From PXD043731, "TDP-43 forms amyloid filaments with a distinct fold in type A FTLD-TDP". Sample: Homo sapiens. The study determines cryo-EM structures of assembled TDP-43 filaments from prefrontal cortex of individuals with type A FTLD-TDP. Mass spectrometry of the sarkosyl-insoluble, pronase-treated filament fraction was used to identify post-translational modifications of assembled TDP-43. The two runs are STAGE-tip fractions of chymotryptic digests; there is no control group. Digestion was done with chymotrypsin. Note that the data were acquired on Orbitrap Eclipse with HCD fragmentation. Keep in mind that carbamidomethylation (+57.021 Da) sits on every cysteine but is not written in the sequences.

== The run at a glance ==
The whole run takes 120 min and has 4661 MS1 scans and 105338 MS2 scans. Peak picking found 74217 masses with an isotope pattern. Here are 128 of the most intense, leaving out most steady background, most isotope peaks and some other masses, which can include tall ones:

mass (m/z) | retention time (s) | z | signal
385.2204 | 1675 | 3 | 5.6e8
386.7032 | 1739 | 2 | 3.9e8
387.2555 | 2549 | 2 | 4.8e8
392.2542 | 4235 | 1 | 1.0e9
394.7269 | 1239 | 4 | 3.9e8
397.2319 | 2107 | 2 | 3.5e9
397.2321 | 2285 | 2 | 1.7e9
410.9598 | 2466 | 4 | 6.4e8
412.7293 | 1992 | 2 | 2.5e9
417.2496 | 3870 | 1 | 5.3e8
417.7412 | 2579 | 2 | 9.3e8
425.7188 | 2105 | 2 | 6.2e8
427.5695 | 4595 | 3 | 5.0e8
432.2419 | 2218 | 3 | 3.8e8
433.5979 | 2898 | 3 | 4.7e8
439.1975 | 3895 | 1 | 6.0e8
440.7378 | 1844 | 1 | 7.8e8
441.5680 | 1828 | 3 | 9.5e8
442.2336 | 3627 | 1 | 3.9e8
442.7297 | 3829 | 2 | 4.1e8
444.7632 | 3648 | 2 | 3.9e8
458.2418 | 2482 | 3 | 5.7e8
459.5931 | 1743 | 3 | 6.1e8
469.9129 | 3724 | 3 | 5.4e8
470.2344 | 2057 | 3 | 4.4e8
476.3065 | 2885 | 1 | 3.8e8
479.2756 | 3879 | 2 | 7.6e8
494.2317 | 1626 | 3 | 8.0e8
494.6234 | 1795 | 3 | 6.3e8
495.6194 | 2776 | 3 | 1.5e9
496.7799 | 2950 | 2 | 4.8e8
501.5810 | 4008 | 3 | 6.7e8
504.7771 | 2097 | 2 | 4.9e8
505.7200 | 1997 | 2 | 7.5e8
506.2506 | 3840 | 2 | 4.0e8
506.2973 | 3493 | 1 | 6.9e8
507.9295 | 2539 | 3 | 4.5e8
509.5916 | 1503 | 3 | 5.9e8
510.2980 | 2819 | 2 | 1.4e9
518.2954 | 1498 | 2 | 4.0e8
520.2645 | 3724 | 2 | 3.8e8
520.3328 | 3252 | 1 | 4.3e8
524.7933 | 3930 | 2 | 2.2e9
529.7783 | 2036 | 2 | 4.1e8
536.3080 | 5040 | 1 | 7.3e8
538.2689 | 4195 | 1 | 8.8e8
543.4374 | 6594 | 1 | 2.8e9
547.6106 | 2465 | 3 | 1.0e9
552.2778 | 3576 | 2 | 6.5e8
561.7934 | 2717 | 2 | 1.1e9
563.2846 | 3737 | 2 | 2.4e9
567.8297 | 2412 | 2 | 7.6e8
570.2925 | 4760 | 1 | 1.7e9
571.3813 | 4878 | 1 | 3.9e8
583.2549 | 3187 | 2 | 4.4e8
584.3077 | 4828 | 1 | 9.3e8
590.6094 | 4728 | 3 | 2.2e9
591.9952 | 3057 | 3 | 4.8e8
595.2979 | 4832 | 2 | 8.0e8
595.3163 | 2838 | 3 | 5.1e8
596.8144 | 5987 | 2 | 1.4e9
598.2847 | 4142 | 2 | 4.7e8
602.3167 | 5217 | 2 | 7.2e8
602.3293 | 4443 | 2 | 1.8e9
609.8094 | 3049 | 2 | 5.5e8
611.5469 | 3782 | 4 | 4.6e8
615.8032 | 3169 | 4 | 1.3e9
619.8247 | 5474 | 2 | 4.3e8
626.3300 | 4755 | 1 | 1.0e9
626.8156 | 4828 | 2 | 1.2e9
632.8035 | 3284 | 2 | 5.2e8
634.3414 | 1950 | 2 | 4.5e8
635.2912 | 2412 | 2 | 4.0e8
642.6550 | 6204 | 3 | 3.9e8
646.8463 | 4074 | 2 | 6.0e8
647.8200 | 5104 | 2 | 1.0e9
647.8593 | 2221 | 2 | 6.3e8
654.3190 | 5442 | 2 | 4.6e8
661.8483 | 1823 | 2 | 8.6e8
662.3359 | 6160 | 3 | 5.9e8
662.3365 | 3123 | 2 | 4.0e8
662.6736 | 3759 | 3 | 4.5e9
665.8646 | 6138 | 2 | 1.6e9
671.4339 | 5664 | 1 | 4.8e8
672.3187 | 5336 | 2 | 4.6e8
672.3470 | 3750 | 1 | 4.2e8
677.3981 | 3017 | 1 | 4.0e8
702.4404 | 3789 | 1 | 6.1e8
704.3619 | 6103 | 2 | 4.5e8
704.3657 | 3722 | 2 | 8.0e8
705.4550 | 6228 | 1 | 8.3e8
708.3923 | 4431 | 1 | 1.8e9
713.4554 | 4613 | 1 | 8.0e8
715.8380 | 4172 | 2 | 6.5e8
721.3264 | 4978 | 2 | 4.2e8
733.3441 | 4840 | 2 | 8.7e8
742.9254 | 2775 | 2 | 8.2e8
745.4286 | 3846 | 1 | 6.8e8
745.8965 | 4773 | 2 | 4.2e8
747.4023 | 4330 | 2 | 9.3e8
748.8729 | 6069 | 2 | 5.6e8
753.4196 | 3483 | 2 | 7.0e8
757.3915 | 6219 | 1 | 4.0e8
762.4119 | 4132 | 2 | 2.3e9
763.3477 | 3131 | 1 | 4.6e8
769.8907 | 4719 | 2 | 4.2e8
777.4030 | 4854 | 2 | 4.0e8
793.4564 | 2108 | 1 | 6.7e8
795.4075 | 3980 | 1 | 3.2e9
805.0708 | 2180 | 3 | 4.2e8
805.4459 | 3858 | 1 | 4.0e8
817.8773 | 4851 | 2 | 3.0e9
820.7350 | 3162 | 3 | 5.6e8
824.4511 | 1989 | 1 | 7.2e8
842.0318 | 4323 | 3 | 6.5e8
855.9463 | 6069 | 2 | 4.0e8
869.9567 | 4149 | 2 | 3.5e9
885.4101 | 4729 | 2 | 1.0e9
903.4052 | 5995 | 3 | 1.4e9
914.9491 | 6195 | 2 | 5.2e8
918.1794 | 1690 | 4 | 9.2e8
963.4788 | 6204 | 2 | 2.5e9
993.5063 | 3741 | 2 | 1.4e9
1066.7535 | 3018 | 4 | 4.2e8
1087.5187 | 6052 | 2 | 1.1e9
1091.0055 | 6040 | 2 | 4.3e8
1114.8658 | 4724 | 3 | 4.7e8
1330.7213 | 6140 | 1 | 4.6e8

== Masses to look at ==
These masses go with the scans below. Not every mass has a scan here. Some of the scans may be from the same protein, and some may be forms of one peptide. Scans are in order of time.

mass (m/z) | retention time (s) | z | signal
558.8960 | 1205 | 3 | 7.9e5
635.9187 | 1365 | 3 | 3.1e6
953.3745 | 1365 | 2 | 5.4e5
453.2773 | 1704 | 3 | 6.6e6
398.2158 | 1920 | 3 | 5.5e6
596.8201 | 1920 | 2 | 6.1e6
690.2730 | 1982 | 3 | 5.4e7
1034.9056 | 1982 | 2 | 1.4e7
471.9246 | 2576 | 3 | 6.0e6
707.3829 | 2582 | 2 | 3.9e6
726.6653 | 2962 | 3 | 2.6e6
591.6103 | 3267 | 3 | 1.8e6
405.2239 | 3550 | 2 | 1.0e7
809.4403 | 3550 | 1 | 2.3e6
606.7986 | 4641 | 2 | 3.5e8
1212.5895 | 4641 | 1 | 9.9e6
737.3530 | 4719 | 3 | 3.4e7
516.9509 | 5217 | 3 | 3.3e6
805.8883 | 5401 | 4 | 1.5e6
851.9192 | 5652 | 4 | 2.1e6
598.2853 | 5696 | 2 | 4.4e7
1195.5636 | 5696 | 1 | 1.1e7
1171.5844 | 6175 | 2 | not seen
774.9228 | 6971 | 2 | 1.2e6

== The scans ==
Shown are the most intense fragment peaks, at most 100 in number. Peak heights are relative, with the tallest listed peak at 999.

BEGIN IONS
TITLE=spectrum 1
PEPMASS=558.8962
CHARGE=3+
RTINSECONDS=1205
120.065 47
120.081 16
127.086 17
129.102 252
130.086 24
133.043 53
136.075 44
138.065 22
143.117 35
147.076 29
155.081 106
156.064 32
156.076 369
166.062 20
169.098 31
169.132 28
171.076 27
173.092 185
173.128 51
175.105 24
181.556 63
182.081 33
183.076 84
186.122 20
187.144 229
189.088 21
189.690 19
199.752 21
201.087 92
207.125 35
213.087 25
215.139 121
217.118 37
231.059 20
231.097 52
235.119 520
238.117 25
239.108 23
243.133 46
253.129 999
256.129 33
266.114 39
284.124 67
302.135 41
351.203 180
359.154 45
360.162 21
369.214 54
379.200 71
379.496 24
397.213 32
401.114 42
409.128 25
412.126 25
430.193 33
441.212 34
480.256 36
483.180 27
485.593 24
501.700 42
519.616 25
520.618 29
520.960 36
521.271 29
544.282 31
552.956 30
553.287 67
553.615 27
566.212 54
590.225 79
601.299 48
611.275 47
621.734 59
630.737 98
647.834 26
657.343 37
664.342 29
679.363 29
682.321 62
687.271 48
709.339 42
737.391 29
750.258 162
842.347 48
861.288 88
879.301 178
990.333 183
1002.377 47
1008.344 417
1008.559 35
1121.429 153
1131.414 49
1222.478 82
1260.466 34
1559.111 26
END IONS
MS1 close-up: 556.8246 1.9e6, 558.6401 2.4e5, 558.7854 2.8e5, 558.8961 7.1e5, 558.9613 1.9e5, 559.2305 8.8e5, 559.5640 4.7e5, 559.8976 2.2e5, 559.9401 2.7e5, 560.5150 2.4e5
Interpreted peaks: {"156.076": "y1", "253.129": "y2", "483.180": "y4", "611.275": "y5", "682.321": "y6", "842.347": "y7", "1002.377": "y8", "501.700": "y8^2", "1131.414": "y9", "566.212": "y9^2", "1260.466": "y10", "630.737": "y10^2", "687.271": "y11^2", "201.087": "b2", "302.135": "b3", "138.065": "y1-H2O", "235.119": "y2-H2O", "621.734": "y10-H2O^2", "183.076": "b2-H2O", "284.124": "b3-H2O", "397.213": "b4-H2O", "173.092": "a2", "359.154": "int(KDD)", "430.193": "int(AKDD)", "133.043": "imm(C(cam))"}
Candidate peptides:
1. EATLEECCAKDDPH, probability 0.99
Protein: Albumin (ALB, P02769, Bos taurus), a common contaminant

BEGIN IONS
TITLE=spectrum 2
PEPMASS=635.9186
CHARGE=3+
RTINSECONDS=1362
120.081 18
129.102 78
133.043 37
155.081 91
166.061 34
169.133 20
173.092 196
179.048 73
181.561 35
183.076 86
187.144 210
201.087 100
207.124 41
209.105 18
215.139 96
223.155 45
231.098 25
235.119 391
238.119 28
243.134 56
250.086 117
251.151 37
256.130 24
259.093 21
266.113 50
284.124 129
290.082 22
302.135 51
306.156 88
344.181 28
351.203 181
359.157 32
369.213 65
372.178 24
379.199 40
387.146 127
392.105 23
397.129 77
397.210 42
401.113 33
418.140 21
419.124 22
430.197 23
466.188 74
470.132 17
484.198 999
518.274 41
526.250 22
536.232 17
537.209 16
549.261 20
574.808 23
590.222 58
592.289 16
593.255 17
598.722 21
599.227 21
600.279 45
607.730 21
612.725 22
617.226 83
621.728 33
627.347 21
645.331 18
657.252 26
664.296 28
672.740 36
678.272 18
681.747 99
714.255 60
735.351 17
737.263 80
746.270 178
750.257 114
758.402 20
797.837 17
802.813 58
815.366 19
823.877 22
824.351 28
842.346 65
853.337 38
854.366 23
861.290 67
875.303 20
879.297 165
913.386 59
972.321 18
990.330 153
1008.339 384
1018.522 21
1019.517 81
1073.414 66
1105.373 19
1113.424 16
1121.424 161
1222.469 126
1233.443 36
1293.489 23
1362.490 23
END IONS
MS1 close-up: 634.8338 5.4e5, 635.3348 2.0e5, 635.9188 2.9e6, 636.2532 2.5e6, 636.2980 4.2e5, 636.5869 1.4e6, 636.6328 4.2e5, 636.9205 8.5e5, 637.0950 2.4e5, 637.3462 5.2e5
Relative to scan 1, this peptide measures about 231.07 Da heavier. The peaks in common include scan 1's b2 and b3. Moved by the same mass: scan 1's y1 to 387.146 (y3 here), y2 to 484.198 (y4 here), y4 to 714.255 (y6 here), y5 to 842.346 (y7 here), y6 to 913.386 (y8 here).
Interpreted peaks: {"179.048": "y1", "250.086": "y2", "387.146": "y3", "484.198": "y4", "599.227": "y5", "714.255": "y6", "842.346": "y7", "913.386": "y8", "1073.414": "y9", "537.209": "y9^2", "1233.443": "y10", "617.226": "y10^2", "1362.490": "y11", "681.747": "y11^2", "746.270": "y12^2", "802.813": "y13^2", "853.337": "y14^2", "201.087": "b2", "302.135": "b3", "466.188": "y4-H2O", "672.740": "y11-H2O^2", "737.263": "y12-H2O^2", "183.076": "b2-H2O", "284.124": "b3-H2O", "397.210": "b4-H2O", "526.250": "b5-H2O", "173.092": "a2", "187.144": "int(TL-CO)", "207.124": "int(PH-CO)", "209.105": "int(HA)", "215.139": "int(TL)", "231.098": "int(EE-CO)", "235.119": "int(PH)", "243.134": "int(LE)", "259.093": "int(EE)", "290.082": "int(EC)", "306.156": "int(PHA)", "344.181": "int(TLE)", "359.157": "int(KDD)", "372.178": "int(LEE)", "392.105": "int(CCA)", "401.113": "int(EEC-H2O)", "419.124": "int(EEC)", "430.197": "int(AKDD)", "133.043": "imm(C(cam))"}
Candidate peptides:
1. EATLEECCAKDDPHAC, probability 0.99
Protein: Albumin (ALB, P02769, Bos taurus), a common contaminant

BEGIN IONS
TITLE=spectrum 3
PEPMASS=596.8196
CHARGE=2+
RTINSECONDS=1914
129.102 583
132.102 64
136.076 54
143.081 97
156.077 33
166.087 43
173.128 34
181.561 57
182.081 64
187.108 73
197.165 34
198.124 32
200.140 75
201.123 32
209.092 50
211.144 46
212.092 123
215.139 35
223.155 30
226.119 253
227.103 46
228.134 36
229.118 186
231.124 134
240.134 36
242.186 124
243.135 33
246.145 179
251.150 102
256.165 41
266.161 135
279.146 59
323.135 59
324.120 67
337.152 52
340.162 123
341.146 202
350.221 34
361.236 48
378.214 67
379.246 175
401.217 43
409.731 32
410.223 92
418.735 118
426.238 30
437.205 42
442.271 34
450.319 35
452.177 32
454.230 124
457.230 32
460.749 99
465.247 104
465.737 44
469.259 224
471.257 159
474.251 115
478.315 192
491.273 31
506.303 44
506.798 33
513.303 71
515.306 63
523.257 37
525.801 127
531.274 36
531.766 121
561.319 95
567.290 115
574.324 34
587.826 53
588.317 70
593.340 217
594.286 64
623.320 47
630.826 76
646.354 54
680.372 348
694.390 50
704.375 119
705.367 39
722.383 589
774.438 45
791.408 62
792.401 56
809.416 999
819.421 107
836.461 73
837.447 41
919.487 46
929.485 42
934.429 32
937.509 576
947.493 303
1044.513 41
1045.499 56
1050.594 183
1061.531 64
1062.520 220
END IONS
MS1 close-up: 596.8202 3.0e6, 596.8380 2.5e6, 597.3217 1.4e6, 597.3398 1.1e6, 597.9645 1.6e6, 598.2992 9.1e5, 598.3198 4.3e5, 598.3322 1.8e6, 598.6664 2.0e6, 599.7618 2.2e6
Interpreted peaks: {"132.102": "y1", "246.145": "y2", "471.257": "y4", "266.161": "b2", "379.246": "b3", "478.315": "b4", "593.340": "b5", "722.383": "b6", "410.223": "b7^2", "947.493": "b8", "474.251": "b8^2", "1061.531": "b9", "531.274": "b9^2", "228.134": "y2-H2O", "229.118": "y2-NH3", "454.230": "y4-NH3", "361.236": "b3-H2O", "704.375": "b6-H2O", "401.217": "b7-H2O^2", "929.485": "b8-H2O", "465.247": "b8-H2O^2", "465.737": "b8-NH3^2", "1044.513": "b9-NH3", "450.319": "a4", "694.390": "a6", "340.162": "int(PQN)", "350.221": "int(HLV)", "457.230": "int(LVDE)"}
Candidate peptides:
1. KHLVDEPQNL, probability 0.99
Protein: Albumin (ALB, P02769, Bos taurus), a common contaminant

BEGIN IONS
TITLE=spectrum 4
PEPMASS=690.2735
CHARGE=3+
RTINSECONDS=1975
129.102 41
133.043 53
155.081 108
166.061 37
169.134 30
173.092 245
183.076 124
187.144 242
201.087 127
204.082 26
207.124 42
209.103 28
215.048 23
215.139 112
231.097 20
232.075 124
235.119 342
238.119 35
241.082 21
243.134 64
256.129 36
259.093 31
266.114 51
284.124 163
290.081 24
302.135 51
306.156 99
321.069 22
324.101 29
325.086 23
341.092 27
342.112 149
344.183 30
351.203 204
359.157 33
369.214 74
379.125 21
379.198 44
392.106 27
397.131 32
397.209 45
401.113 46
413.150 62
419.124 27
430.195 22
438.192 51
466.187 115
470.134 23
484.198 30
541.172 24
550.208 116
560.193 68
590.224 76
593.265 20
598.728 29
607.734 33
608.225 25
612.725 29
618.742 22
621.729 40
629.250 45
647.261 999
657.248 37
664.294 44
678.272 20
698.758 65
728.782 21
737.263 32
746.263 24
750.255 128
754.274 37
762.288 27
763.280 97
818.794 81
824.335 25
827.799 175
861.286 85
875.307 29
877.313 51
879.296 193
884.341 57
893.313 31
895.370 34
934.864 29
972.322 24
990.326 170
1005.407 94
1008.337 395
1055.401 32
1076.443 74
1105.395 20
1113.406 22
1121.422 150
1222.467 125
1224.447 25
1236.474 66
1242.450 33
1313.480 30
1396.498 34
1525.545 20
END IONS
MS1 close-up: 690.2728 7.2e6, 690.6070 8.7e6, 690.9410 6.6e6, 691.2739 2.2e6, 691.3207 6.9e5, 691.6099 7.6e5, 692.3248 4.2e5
Against scan 2, this peptide measures about 163.06 Da heavier. Recurring here: scan 2's b2 and b3. Shifted by that mass: scan 2's y1 to 342.112 (y2 here), y2 to 413.150 (y3 here), y3 to 550.208 (y4 here), y4 to 647.261 (y5 here), y5 to 762.288 (y6 here).
Interpreted peaks: {"342.112": "y2", "413.150": "y3", "550.208": "y4", "647.261": "y5", "762.288": "y6", "877.313": "y7", "1005.407": "y8", "1076.443": "y9", "1236.474": "y10", "618.742": "y10^2", "1396.498": "y11", "698.758": "y11^2", "1525.545": "y12", "763.280": "y12^2", "827.799": "y13^2", "884.341": "y14^2", "934.864": "y15^2", "201.087": "b2", "302.135": "b3", "324.101": "y2-H2O", "754.274": "y12-H2O^2", "818.794": "y13-H2O^2", "183.076": "b2-H2O", "284.124": "b3-H2O", "397.209": "b4-H2O", "173.092": "a2", "306.156": "int(PHA)", "344.183": "int(TLE)", "359.157": "int(KDD)", "392.106": "int(CCA)", "401.113": "int(EEC-H2O)", "419.124": "int(EEC)", "430.195": "int(AKDD)", "466.187": "int(PHAC)", "133.043": "imm(C(cam))"}
Candidate peptides:
1. EATLEECCAKDDPHACY, probability 0.99
Protein: Albumin (ALB, P02769, Bos taurus), a common contaminant

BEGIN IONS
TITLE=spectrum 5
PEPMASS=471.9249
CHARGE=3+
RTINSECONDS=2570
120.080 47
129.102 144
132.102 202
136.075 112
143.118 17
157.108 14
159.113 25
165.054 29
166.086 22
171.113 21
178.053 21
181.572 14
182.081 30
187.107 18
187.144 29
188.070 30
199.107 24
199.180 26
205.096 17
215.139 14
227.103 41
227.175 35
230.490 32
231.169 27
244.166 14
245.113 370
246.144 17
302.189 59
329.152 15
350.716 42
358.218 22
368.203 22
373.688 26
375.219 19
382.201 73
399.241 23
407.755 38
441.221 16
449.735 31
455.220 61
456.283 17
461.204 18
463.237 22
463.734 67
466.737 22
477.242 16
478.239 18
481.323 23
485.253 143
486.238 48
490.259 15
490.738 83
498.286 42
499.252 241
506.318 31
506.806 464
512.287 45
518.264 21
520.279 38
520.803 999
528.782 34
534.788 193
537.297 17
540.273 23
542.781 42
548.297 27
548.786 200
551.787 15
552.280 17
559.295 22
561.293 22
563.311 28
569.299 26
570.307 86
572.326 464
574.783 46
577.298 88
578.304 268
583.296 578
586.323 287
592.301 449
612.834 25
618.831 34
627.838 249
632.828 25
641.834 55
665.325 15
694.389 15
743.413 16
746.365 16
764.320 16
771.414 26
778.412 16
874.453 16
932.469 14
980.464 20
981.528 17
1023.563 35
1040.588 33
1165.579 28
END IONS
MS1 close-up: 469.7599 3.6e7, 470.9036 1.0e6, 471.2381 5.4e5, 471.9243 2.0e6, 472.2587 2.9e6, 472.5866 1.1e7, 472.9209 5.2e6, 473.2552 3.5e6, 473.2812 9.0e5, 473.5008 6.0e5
Interpreted peaks: {"132.102": "y1", "231.169": "y2", "537.297": "b4", "382.201": "b6^2", "463.734": "b7^2", "499.252": "b8^2", "548.786": "b9^2", "592.301": "b10^2", "641.834": "b11^2", "577.298": "y10-NH3^2", "520.279": "b4-NH3", "746.365": "b6-NH3", "373.688": "b6-NH3^2", "455.220": "b7-NH3^2", "980.464": "b8-NH3", "490.738": "b8-NH3^2", "540.273": "b9-NH3^2", "1165.579": "b10-H2O", "583.296": "b10-H2O^2", "632.828": "b11-H2O^2", "461.204": "int(PEYA)", "136.075": "imm(Y)"}
Candidate peptides:
1. SRRHPEYAVSVL, probability 0.98
Protein: Albumin (ALB, P02769, Bos taurus), a common contaminant

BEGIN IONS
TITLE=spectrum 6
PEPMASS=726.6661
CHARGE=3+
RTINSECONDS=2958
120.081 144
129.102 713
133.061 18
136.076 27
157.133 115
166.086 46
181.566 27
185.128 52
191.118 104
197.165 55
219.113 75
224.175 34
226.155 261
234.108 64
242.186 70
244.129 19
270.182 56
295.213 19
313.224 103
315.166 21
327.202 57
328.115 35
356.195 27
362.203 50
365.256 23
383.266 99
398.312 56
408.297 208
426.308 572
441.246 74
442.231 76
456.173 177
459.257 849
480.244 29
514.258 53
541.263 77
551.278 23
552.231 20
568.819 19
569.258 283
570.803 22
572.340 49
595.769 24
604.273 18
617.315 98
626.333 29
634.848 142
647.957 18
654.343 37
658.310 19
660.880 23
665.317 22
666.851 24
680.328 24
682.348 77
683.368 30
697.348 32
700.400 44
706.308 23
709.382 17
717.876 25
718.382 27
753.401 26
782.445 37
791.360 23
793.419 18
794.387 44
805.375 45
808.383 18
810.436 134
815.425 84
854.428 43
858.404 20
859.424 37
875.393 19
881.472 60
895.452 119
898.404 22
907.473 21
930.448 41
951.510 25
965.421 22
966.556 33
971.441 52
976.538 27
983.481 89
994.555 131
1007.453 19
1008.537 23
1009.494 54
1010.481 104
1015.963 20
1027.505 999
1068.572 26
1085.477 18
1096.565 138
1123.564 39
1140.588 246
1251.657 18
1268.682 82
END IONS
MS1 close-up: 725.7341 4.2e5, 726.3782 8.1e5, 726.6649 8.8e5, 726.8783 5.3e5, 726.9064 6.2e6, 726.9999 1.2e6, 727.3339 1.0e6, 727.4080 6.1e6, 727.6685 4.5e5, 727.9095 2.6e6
Interpreted peaks: {"166.086": "y1", "480.244": "y4", "551.278": "y5", "680.328": "y6", "808.383": "y7", "971.441": "y8", "1085.477": "y9", "858.404": "y14^2", "1015.963": "y17^2", "219.113": "b2", "706.308": "b6", "805.375": "b7", "965.421": "b8", "604.273": "b10^2", "791.360": "y7-NH3", "1007.453": "y17-NH3^2", "595.769": "b10-NH3^2", "191.118": "a2", "120.081": "imm(F)", "136.076": "imm(Y)"}
Candidate peptides:
1. FAEDKDVCKNYQEAKDAF, probability 0.90
Protein: Albumin (ALB, P02769, Bos taurus), a common contaminant

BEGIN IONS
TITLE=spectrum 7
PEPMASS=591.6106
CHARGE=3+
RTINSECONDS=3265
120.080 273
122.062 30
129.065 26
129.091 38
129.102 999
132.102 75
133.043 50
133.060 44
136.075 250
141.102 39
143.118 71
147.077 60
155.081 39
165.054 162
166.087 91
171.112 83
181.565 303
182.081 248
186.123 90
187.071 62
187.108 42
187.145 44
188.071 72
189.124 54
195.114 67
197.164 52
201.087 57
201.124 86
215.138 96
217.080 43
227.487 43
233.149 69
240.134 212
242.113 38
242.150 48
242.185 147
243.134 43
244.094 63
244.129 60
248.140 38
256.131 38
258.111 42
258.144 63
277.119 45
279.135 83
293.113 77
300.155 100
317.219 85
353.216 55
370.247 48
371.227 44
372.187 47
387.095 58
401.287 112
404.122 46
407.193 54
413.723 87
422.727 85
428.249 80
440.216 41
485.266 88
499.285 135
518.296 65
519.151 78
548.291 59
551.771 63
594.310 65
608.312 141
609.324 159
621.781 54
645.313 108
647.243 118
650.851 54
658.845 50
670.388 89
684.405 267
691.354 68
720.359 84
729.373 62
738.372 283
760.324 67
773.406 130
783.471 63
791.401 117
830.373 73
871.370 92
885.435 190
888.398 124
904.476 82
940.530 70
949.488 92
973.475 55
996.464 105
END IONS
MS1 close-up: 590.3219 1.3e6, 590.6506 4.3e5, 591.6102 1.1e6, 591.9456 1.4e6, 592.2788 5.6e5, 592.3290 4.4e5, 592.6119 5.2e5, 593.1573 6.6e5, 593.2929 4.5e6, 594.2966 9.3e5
Interpreted peaks: {"182.081": "y1", "609.324": "y5", "738.372": "y6", "885.435": "y7", "830.373": "y13^2", "242.185": "b2", "370.247": "b3", "485.266": "b4", "645.313": "b5", "760.324": "b6", "888.398": "b7", "293.113": "y2-H2O", "720.359": "y6-H2O", "996.464": "y8-NH3", "353.216": "b3-NH3", "871.370": "b7-NH3", "300.155": "int(LGE)", "371.227": "int(EKL)", "372.187": "int(KQN(deam))", "404.122": "int(QN(deam)C)", "428.249": "int(EKLG)", "518.296": "int(FEKL)", "519.151": "int(QN(deam)CD)", "120.080": "imm(F)", "133.043": "imm(C(cam))", "136.075": "imm(Y)"}
Candidate peptides:
1. IKQN(deam)CDQFEKLGEY, probability 0.65
2. IKQ(deam)NCDQFEKLGEY, probability 0.35
Too few site-determining ions to place the modification firmly.
Protein: Albumin (ALB, P02769, Bos taurus), a common contaminant

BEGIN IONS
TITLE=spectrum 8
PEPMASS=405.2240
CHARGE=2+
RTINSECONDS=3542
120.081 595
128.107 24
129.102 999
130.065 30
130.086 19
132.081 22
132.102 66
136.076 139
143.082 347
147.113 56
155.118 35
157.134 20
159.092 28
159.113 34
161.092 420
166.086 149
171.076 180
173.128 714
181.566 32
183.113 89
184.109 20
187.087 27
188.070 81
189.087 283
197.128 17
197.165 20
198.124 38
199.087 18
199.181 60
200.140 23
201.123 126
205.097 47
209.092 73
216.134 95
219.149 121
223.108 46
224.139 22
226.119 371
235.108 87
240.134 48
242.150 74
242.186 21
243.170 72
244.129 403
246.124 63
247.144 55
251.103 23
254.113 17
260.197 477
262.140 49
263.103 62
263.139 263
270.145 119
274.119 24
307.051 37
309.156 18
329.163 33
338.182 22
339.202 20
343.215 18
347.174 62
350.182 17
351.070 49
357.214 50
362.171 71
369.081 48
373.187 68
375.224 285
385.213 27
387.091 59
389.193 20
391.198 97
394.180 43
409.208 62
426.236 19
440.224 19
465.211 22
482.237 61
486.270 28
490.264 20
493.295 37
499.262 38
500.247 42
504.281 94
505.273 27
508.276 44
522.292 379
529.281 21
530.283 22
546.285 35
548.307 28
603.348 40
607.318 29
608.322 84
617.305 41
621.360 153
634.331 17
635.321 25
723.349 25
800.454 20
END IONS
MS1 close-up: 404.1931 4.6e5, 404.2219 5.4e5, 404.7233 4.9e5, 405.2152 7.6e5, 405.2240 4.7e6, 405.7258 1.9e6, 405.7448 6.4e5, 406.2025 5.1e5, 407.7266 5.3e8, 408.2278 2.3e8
Interpreted peaks: {"132.102": "y1", "260.197": "y2", "375.224": "y3", "522.292": "y4", "621.360": "y5", "189.087": "b2", "242.186": "y2-H2O", "243.170": "y2-NH3", "357.214": "y3-H2O", "504.281": "y4-H2O", "603.348": "y5-H2O", "171.076": "b2-H2O", "270.145": "b3-H2O", "161.092": "a2", "362.171": "int(VFD)", "391.198": "int(FDK)", "490.264": "int(VFDK)", "120.081": "imm(F)"}
Candidate peptides:
1. STVFDKL, probability 0.90
2. STVFDIK, probability 0.05
More than one peptide fits the precursor and some of the fragments.
Protein: Albumin (ALB, P02769, Bos taurus), a common contaminant

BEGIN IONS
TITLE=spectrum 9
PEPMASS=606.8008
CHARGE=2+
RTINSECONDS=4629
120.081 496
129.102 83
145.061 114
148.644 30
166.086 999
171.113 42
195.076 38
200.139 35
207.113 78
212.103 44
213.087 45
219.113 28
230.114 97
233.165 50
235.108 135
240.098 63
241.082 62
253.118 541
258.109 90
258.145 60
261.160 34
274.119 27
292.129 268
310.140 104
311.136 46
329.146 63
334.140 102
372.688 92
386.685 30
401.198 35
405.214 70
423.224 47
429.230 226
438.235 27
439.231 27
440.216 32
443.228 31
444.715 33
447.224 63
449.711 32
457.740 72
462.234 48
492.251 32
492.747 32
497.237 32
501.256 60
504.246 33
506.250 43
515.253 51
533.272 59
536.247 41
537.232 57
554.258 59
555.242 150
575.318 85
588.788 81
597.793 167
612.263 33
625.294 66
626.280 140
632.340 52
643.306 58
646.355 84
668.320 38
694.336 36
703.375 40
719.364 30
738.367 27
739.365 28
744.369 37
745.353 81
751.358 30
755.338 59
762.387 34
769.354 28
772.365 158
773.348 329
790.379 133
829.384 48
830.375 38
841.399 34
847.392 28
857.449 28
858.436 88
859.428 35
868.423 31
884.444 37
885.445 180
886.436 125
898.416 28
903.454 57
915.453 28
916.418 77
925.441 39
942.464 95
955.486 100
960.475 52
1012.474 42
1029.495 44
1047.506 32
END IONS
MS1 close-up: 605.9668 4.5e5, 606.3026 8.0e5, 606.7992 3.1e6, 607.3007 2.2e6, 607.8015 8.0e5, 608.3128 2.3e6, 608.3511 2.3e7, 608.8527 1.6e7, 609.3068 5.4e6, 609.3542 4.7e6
Interpreted peaks: {"166.086": "y1", "253.118": "y2", "310.140": "y3", "423.224": "y4", "884.444": "y8", "955.486": "y9", "258.109": "b2", "329.146": "b3", "643.306": "b6", "790.379": "b7", "903.454": "b8", "960.475": "b9", "1047.506": "b10", "235.108": "y2-H2O", "292.129": "y3-H2O", "405.214": "y4-H2O", "240.098": "b2-H2O", "241.082": "b2-NH3", "311.136": "b3-H2O", "439.231": "b4-H2O", "440.216": "b4-NH3", "554.258": "b5-H2O", "555.242": "b5-NH3", "625.294": "b6-H2O", "626.280": "b6-NH3", "772.365": "b7-H2O", "773.348": "b7-NH3", "386.685": "b7-H2O^2", "885.445": "b8-H2O", "886.436": "b8-NH3", "443.228": "b8-H2O^2", "942.464": "b9-H2O", "1029.495": "b10-H2O", "515.253": "b10-H2O^2", "230.114": "a2", "597.793": "p-H2O^2", "145.061": "int(GS)", "171.113": "int(LG)", "200.139": "int(AK)", "219.113": "int(AF)", "233.165": "int(FL-CO)", "258.145": "int(LGS)", "261.160": "int(FL)", "334.140": "int(DAF)", "447.224": "int(DAFL)", "462.234": "int(KDAF)", "120.081": "imm(F)"}
Candidate peptides:
1. QEAKDAFLGSF, probability 0.99
Protein: Albumin (ALB, P02769, Bos taurus), a common contaminant

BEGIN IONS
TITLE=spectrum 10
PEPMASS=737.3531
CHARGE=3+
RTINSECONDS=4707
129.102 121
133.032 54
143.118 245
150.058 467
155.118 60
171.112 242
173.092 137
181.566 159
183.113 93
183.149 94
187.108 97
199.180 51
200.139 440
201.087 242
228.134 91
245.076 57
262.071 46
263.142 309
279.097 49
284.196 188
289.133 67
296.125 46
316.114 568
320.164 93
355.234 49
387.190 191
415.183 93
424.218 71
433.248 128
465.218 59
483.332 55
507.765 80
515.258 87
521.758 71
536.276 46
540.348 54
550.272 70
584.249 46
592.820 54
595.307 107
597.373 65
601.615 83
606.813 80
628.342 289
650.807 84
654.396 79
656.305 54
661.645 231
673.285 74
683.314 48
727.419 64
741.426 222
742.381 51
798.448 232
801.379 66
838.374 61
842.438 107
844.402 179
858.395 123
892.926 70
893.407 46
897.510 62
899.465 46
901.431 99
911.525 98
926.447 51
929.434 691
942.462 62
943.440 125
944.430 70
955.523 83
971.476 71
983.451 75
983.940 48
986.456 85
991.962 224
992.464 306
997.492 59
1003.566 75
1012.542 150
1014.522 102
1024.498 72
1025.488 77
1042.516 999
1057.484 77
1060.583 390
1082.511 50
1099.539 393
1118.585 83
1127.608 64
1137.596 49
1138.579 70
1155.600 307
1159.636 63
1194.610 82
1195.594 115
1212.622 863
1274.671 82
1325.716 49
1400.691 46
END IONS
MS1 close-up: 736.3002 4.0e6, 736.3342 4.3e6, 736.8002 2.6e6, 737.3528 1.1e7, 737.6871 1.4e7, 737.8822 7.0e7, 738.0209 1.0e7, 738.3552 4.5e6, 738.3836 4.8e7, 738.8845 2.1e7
Interpreted peaks: {"296.125": "y2", "424.218": "y3", "584.249": "y4", "683.314": "y5", "926.447": "y7", "838.374": "y14^2", "943.440": "y16^2", "991.962": "y17^2", "661.645": "y17^3", "228.134": "b2", "279.097": "y2-NH3", "983.451": "y17-NH3^2", "200.139": "a2", "992.464": "y17^2 iso1"}
Candidate peptides:
1. NLPPLTADFAEDKDVCKNY, probability 0.90
Protein: Albumin (ALB, P02769, Bos taurus), a common contaminant

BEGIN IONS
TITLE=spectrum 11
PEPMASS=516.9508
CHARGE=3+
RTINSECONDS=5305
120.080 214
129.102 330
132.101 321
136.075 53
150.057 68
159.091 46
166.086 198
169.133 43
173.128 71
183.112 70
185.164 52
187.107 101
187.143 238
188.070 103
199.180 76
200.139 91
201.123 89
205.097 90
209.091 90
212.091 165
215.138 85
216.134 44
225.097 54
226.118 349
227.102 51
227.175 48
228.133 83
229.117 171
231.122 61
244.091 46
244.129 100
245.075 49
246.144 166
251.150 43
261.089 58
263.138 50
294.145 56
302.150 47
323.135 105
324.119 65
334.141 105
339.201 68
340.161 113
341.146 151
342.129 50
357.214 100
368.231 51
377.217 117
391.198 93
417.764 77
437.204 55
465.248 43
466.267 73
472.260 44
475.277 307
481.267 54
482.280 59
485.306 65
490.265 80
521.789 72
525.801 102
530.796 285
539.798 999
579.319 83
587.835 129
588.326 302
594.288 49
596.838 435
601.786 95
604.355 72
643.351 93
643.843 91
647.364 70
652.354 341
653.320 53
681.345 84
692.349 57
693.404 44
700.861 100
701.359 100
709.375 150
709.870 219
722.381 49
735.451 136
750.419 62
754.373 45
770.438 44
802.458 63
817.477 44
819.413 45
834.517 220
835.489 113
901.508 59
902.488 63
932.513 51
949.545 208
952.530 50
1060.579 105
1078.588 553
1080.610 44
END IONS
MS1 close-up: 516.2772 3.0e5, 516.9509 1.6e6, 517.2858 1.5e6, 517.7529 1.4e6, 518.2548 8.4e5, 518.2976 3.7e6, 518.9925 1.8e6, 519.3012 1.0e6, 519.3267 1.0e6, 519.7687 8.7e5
Compared with scan 3, the neutral mass is about 356.21 Da heavier. Shared peaks include that scan's y1 and y2. Shifted by that mass, divided by the ion's charge: that scan's b3 to 735.451 (b6 here), b4 to 834.517 (b7 here), b5 to 949.545 (b8 here), b6 to 1078.588 (b9 here), b7^2 to 588.326 (b10^2 here).
Interpreted peaks: {"132.101": "y1", "246.144": "y2", "244.129": "b2", "357.214": "b3", "485.306": "b4", "735.451": "b6", "368.231": "b6^2", "834.517": "b7", "417.764": "b7^2", "949.545": "b8", "475.277": "b8^2", "1078.588": "b9", "539.798": "b9^2", "588.326": "b10^2", "652.354": "b11^2", "709.375": "b12^2", "228.133": "y2-H2O", "229.117": "y2-NH3", "226.118": "b2-H2O", "227.102": "b2-NH3", "339.201": "b3-H2O", "604.355": "b5-H2O", "932.513": "b8-NH3", "466.267": "b8-H2O^2", "1060.579": "b9-H2O", "530.796": "b9-H2O^2", "579.319": "b10-H2O^2", "643.351": "b11-H2O^2", "643.843": "b11-NH3^2", "700.861": "b12-NH3^2", "216.134": "a2", "245.075": "int(DE)", "251.150": "int(HL)", "324.119": "int(DEP-H2O)", "340.161": "int(PQN)", "342.129": "int(DEP)", "465.248": "int(HLVD)", "701.359": "b12-NH3^2 iso1", "709.870": "b12^2 iso1"}
Candidate peptides:
1. DKLKHLVDEPQNL, probability 0.99
Protein: Albumin (ALB, P02769, Bos taurus), a common contaminant

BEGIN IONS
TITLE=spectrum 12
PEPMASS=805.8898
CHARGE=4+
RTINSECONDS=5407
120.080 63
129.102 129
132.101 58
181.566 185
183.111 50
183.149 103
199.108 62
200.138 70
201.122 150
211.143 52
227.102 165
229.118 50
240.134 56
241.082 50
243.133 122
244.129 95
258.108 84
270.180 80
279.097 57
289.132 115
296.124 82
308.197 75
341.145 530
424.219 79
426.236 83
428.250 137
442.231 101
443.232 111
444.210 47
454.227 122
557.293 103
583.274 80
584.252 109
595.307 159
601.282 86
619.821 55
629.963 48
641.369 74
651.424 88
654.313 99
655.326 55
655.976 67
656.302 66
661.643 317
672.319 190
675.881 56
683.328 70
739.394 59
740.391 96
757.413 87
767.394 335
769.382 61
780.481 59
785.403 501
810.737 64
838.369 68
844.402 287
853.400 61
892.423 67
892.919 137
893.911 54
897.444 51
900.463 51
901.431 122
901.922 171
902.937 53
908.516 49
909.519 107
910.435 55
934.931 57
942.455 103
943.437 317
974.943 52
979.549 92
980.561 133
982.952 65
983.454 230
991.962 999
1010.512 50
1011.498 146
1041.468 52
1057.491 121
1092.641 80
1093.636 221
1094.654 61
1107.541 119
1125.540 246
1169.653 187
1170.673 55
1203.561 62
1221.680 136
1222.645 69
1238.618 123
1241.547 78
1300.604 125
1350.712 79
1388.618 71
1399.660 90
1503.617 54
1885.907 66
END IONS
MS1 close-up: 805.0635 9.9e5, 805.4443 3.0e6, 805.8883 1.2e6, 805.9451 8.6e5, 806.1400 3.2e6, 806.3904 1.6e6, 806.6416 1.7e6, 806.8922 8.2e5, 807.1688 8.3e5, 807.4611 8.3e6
Against scan 10, the neutral mass is about 1010.49 Da heavier. The peaks in common include scan 10's y2, y3, y4, y14^2, y16^2, y17^2 and y17^3. Moved by the same mass: that scan's b2 to 1238.618 (b11 here).
Interpreted peaks: {"296.124": "y2", "424.219": "y3", "584.252": "y4", "1041.468": "y8", "1241.547": "y10", "1388.618": "y11", "838.369": "y14^2", "943.437": "y16^2", "991.962": "y17^2", "661.643": "y17^3", "229.118": "b2", "601.282": "b5", "672.319": "b6", "785.403": "b7", "1011.498": "b9", "1125.540": "b10", "1238.618": "b11", "619.821": "b11^2", "279.097": "y2-NH3", "982.952": "y17-H2O^2", "983.454": "y17-NH3^2", "583.274": "b5-H2O", "654.313": "b6-H2O", "767.394": "b7-H2O", "1107.541": "b10-H2O", "201.122": "a2", "757.413": "a7", "183.149": "int(IP-CO)", "199.108": "int(PE-CO)", "211.143": "int(IP)", "227.102": "int(PE)", "244.129": "int(KD)", "289.132": "int(CK)", "308.197": "int(LPP)", "341.145": "int(PEN)", "428.250": "int(KDAI)", "444.210": "int(EKDA)", "454.227": "int(IPEN)", "595.307": "int(PPLTAD)", "120.080": "imm(F)"}
Candidate peptides:
1. EVEKDAIPENLPPLTADFAEDKDVCKNY, probability 0.99
Protein: Albumin (ALB, P02769, Bos taurus), a common contaminant

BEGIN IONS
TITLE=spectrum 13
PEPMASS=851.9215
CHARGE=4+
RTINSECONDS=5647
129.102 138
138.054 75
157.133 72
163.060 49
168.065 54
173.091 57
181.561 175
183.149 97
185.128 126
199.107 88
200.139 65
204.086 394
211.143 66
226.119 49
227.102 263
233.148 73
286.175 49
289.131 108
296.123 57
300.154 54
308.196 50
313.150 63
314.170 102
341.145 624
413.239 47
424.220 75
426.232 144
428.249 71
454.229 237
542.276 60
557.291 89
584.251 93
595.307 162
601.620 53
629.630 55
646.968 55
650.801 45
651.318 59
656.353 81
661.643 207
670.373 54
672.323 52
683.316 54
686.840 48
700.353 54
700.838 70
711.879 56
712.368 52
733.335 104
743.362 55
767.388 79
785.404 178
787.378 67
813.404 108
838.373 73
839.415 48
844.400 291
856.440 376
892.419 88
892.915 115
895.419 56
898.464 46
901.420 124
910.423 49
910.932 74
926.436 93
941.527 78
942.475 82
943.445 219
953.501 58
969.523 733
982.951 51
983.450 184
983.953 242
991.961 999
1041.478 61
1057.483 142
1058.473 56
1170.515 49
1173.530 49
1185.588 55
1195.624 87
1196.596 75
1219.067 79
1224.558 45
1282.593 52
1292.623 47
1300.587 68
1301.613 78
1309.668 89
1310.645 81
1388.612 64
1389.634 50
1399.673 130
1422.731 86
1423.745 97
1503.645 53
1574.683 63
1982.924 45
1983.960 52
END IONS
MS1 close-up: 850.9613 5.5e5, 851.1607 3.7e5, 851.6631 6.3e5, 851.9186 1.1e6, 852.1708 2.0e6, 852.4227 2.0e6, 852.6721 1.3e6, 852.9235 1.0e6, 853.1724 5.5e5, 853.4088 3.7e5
Relative to scan 12, the neutral mass is about 184.13 Da heavier. The peaks in common include that scan's y3, y4, y8, y11, y14^2, y16^2, y17^2 and y17^3. Moved by the same mass: scan 12's b2 to 413.239 (b4 here), b5 to 785.404 (b7 here), b6 to 856.440 (b8 here), b7 to 969.523 (b9 here), b9 to 1195.624 (b11 here).
Interpreted peaks: {"296.123": "y2", "424.220": "y3", "584.251": "y4", "683.316": "y5", "926.436": "y7", "1041.478": "y8", "1170.515": "y9", "1388.612": "y11", "1503.645": "y12", "1574.683": "y13", "838.373": "y14^2", "943.445": "y16^2", "1982.924": "y17", "991.961": "y17^2", "661.643": "y17^3", "1310.645": "y23^2", "185.128": "b2", "314.170": "b3", "413.239": "b4", "542.276": "b5", "670.373": "b6", "785.404": "b7", "856.440": "b8", "969.523": "b9", "1195.624": "b11", "1309.668": "b12", "1422.731": "b13", "711.879": "b13^2", "982.951": "y17-H2O^2", "983.450": "y17-NH3^2", "1301.613": "y23-H2O^2", "767.388": "b7-H2O", "839.415": "b8-NH3", "1292.623": "b12-NH3", "157.133": "a2", "286.175": "a3", "941.527": "a9", "173.091": "int(TA)", "183.149": "int(IP-CO)", "199.107": "int(PE-CO)", "211.143": "int(IP)", "227.102": "int(PE)", "289.131": "int(CK)", "300.154": "int(AEV)", "308.196": "int(LPP)", "341.145": "int(PEN)", "428.249": "int(KDAI)", "454.229": "int(IPEN)", "595.307": "int(PPLTAD)", "983.953": "y17-NH3^2 iso1", "1423.745": "b13 iso1"}
Candidate peptides:
1. IAEVEKDAIPENLPPLTADFAEDKDVCKNY, probability 0.99
Protein: Albumin (ALB, P02769, Bos taurus), a common contaminant

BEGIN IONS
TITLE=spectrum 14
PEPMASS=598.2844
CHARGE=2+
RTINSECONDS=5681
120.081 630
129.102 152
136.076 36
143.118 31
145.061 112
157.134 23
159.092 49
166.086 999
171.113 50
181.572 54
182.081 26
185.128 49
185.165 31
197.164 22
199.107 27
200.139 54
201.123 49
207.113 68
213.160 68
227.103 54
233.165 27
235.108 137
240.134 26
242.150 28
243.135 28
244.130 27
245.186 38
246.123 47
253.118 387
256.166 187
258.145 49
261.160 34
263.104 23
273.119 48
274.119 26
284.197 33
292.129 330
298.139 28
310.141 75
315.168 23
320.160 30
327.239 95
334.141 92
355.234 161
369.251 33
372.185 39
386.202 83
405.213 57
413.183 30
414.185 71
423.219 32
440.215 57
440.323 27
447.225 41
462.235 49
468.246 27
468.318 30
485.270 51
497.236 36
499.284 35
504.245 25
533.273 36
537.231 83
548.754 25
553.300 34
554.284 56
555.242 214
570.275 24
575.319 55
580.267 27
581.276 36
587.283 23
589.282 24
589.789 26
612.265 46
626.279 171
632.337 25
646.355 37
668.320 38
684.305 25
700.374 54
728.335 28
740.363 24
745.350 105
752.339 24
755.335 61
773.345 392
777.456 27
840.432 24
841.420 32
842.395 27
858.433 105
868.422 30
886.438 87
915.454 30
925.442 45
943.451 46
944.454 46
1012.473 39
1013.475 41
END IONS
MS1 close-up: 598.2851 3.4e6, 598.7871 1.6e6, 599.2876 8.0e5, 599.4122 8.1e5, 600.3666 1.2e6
Against scan 9, this peptide measures about 17.03 Da lighter. Shared peaks include that scan's y1, y2, y3 and y4. Moved by the same mass: that scan's b6 to 626.279, b7 to 773.345, b8 to 886.438, b9 to 943.451.
Interpreted peaks: {"166.086": "y1", "253.118": "y2", "310.141": "y3", "423.219": "y4", "440.215": "b4", "555.242": "b5", "626.279": "b6", "773.345": "b7", "886.438": "b8", "943.451": "b9", "235.108": "y2-H2O", "292.129": "y3-H2O", "405.213": "y4-H2O", "537.231": "b5-H2O", "755.335": "b7-H2O", "868.422": "b8-H2O", "925.442": "b9-H2O", "1012.473": "b10-H2O", "745.350": "a7", "858.433": "a8", "915.454": "a9", "589.282": "p-H2O^2", "143.118": "int(LG-CO)", "145.061": "int(GS)", "171.113": "int(LG)", "200.139": "int(AK)", "233.165": "int(FL-CO)", "240.134": "int(LGS-H2O)", "244.130": "int(KD)", "258.145": "int(LGS)", "261.160": "int(FL)", "315.168": "int(AKD)", "334.141": "int(DAF)", "386.202": "int(AKDA)", "447.225": "int(DAFL)", "462.235": "int(KDAF)", "120.081": "imm(F)", "589.789": "p-H2O^2 iso1", "944.454": "b9 iso1", "1013.475": "b10-H2O iso1"}
Candidate peptides:
1. (pyro)-QEAKDAFLGSF, probability 0.99
Protein: Albumin (ALB, P02769, Bos taurus), a common contaminant

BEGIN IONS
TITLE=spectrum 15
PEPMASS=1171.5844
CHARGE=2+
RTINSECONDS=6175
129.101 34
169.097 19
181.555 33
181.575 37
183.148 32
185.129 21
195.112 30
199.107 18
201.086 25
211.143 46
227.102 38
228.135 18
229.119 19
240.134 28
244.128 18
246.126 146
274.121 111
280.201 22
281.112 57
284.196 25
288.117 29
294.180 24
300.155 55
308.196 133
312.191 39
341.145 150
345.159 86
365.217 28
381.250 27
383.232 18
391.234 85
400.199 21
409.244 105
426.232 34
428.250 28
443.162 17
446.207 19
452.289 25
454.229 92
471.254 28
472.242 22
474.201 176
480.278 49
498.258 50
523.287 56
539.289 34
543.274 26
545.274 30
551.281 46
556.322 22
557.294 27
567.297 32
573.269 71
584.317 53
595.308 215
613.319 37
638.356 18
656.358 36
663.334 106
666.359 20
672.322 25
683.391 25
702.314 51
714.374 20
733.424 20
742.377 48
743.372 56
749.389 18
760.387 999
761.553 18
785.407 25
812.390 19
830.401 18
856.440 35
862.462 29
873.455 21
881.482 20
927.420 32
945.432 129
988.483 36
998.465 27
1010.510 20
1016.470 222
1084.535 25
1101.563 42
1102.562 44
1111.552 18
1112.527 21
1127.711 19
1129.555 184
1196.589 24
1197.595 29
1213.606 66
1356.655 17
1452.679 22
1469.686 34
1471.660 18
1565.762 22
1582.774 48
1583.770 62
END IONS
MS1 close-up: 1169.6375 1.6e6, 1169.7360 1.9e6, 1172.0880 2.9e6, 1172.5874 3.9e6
Interpreted peaks: {"281.112": "y2", "663.334": "y6", "760.387": "y7", "1213.606": "y11", "274.121": "b2", "345.159": "b3", "474.201": "b4", "573.269": "b5", "702.314": "b6", "830.401": "b7", "945.432": "b8", "1016.470": "b9", "1129.555": "b10", "1469.686": "b13", "1582.774": "b14", "742.377": "y7-H2O", "1196.589": "y11-NH3", "812.390": "b7-H2O", "927.420": "b8-H2O", "998.465": "b9-H2O", "1111.552": "b10-H2O", "1112.527": "b10-NH3", "1565.762": "b14-NH3", "246.126": "a2", "446.207": "a4", "545.274": "a5", "1101.563": "a10", "183.148": "int(IP-CO)", "185.129": "int(IA)", "195.112": "int(PP)", "199.107": "int(PE-CO)", "201.086": "int(AE)", "211.143": "int(IP)", "227.102": "int(PE)", "228.135": "int(NL)", "229.119": "int(EV)", "244.128": "int(KD)", "288.117": "int(TAD)", "294.180": "int(PLT-H2O)", "300.155": "int(AEV)", "308.196": "int(LPP)", "312.191": "int(PLT)", "341.145": "int(PEN)", "409.244": "int(PPLT)", "428.250": "int(KDAI)", "454.229": "int(IPEN)", "472.242": "int(VEKD)", "480.278": "int(PPLTA)", "498.258": "int(PLTAD)", "551.281": "int(PENLP)", "595.308": "int(PPLTAD)", "1102.562": "a10 iso1", "1197.595": "y11-NH3 iso1", "1583.770": "b14 iso1"}
Candidate peptides:
1. CIAEVEKDAIPENLPPLTADF, probability 0.99
Protein: Albumin (ALB, P02769, Bos taurus), a common contaminant

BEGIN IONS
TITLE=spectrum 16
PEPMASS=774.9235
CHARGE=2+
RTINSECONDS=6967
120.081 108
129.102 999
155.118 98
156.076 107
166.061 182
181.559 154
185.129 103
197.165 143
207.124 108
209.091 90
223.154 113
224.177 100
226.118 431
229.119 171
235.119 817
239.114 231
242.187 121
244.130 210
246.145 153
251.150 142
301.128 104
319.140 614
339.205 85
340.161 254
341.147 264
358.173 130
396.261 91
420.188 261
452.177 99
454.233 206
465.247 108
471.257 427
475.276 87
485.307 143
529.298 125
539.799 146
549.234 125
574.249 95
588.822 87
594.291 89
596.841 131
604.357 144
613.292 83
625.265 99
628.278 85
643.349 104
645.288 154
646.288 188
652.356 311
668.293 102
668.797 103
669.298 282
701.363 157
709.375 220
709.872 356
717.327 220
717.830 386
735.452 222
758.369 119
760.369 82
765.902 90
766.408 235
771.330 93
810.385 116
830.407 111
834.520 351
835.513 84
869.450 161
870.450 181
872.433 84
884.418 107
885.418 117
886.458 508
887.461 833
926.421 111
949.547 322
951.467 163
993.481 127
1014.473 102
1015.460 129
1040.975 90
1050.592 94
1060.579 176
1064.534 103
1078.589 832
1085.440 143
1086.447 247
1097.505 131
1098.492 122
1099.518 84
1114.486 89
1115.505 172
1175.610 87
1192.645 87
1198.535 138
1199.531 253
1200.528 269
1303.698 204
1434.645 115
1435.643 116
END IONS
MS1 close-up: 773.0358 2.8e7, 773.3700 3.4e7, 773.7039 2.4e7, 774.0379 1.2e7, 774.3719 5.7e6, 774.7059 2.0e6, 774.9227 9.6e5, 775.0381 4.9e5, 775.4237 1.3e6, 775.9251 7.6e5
The same neutral mass as scan 11, at another charge, but 28 min later. Shared peaks include that scan's b7, b8, b8^2, b9, b9^2, b11^2, b12^2 and y2.
Interpreted peaks: {"246.145": "y2", "471.257": "y4", "1064.534": "y9", "244.130": "b2", "485.307": "b4", "735.452": "b6", "834.520": "b7", "949.547": "b8", "475.276": "b8^2", "1078.589": "b9", "539.799": "b9^2", "1303.698": "b11", "652.356": "b11^2", "709.375": "b12^2", "229.119": "y2-NH3", "454.233": "y4-NH3", "1175.610": "y10-NH3", "226.118": "b2-H2O", "339.205": "b3-H2O", "604.357": "b5-H2O", "1060.579": "b9-H2O", "643.349": "b11-H2O^2", "1050.592": "a9", "766.408": "p-NH3^2", "340.161": "int(PQN)", "465.247": "int(HLVD)", "709.872": "b12^2 iso1"}
Candidate peptides:
1. DKLKHLVDEPQNL, probability 0.99
Protein: Albumin (ALB, P02769, Bos taurus), a common contaminant

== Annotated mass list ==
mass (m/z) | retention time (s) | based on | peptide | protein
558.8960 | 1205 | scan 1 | EATLEECCAKDDPH | ALB of Bos taurus, a contaminant
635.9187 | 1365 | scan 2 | EATLEECCAKDDPHAC | ALB of Bos taurus, a contaminant
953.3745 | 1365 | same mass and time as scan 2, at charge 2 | EATLEECCAKDDPHAC | ALB of Bos taurus, a contaminant
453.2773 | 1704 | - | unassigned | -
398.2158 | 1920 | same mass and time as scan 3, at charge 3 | KHLVDEPQNL | ALB of Bos taurus, a contaminant
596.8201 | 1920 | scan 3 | KHLVDEPQNL | ALB of Bos taurus, a contaminant
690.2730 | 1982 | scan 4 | EATLEECCAKDDPHACY | ALB of Bos taurus, a contaminant
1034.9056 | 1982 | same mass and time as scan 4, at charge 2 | EATLEECCAKDDPHACY | ALB of Bos taurus, a contaminant
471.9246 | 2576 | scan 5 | SRRHPEYAVSVL | ALB of Bos taurus, a contaminant
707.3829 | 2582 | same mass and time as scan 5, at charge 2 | SRRHPEYAVSVL | ALB of Bos taurus, a contaminant
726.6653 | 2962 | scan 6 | FAEDKDVCKNYQEAKDAF | ALB of Bos taurus, a contaminant
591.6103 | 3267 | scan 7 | IKQN(deam)CDQFEKLGEY (site uncertain) | ALB of Bos taurus, a contaminant
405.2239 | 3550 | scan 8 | STVFDKL | ALB of Bos taurus, a contaminant
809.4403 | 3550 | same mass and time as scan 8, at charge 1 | STVFDKL | ALB of Bos taurus, a contaminant
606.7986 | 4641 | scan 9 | QEAKDAFLGSF | ALB of Bos taurus, a contaminant
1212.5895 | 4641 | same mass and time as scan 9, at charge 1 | QEAKDAFLGSF | ALB of Bos taurus, a contaminant
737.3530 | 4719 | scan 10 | NLPPLTADFAEDKDVCKNY | ALB of Bos taurus, a contaminant
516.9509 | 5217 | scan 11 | DKLKHLVDEPQNL | ALB of Bos taurus, a contaminant
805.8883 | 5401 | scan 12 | EVEKDAIPENLPPLTADFAEDKDVCKNY | ALB of Bos taurus, a contaminant
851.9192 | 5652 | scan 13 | IAEVEKDAIPENLPPLTADFAEDKDVCKNY | ALB of Bos taurus, a contaminant
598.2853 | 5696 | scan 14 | (pyro)-QEAKDAFLGSF | ALB of Bos taurus, a contaminant
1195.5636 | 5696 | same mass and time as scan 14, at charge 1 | (pyro)-QEAKDAFLGSF | ALB of Bos taurus, a contaminant
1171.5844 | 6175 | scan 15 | CIAEVEKDAIPENLPPLTADF | ALB of Bos taurus, a contaminant
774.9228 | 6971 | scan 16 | DKLKHLVDEPQNL | ALB of Bos taurus, a contaminant

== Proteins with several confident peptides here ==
- Scans 1, 2, 3, 4, 5, 6, 7, 8, 9, 10, 11, 12, 13, 14, 15 and 16: 14 peptides of Albumin (ALB, P02769, Bos taurus), a common contaminant. These scans cover residues 312-353, 358-369 and 377-424 of its 607 residues.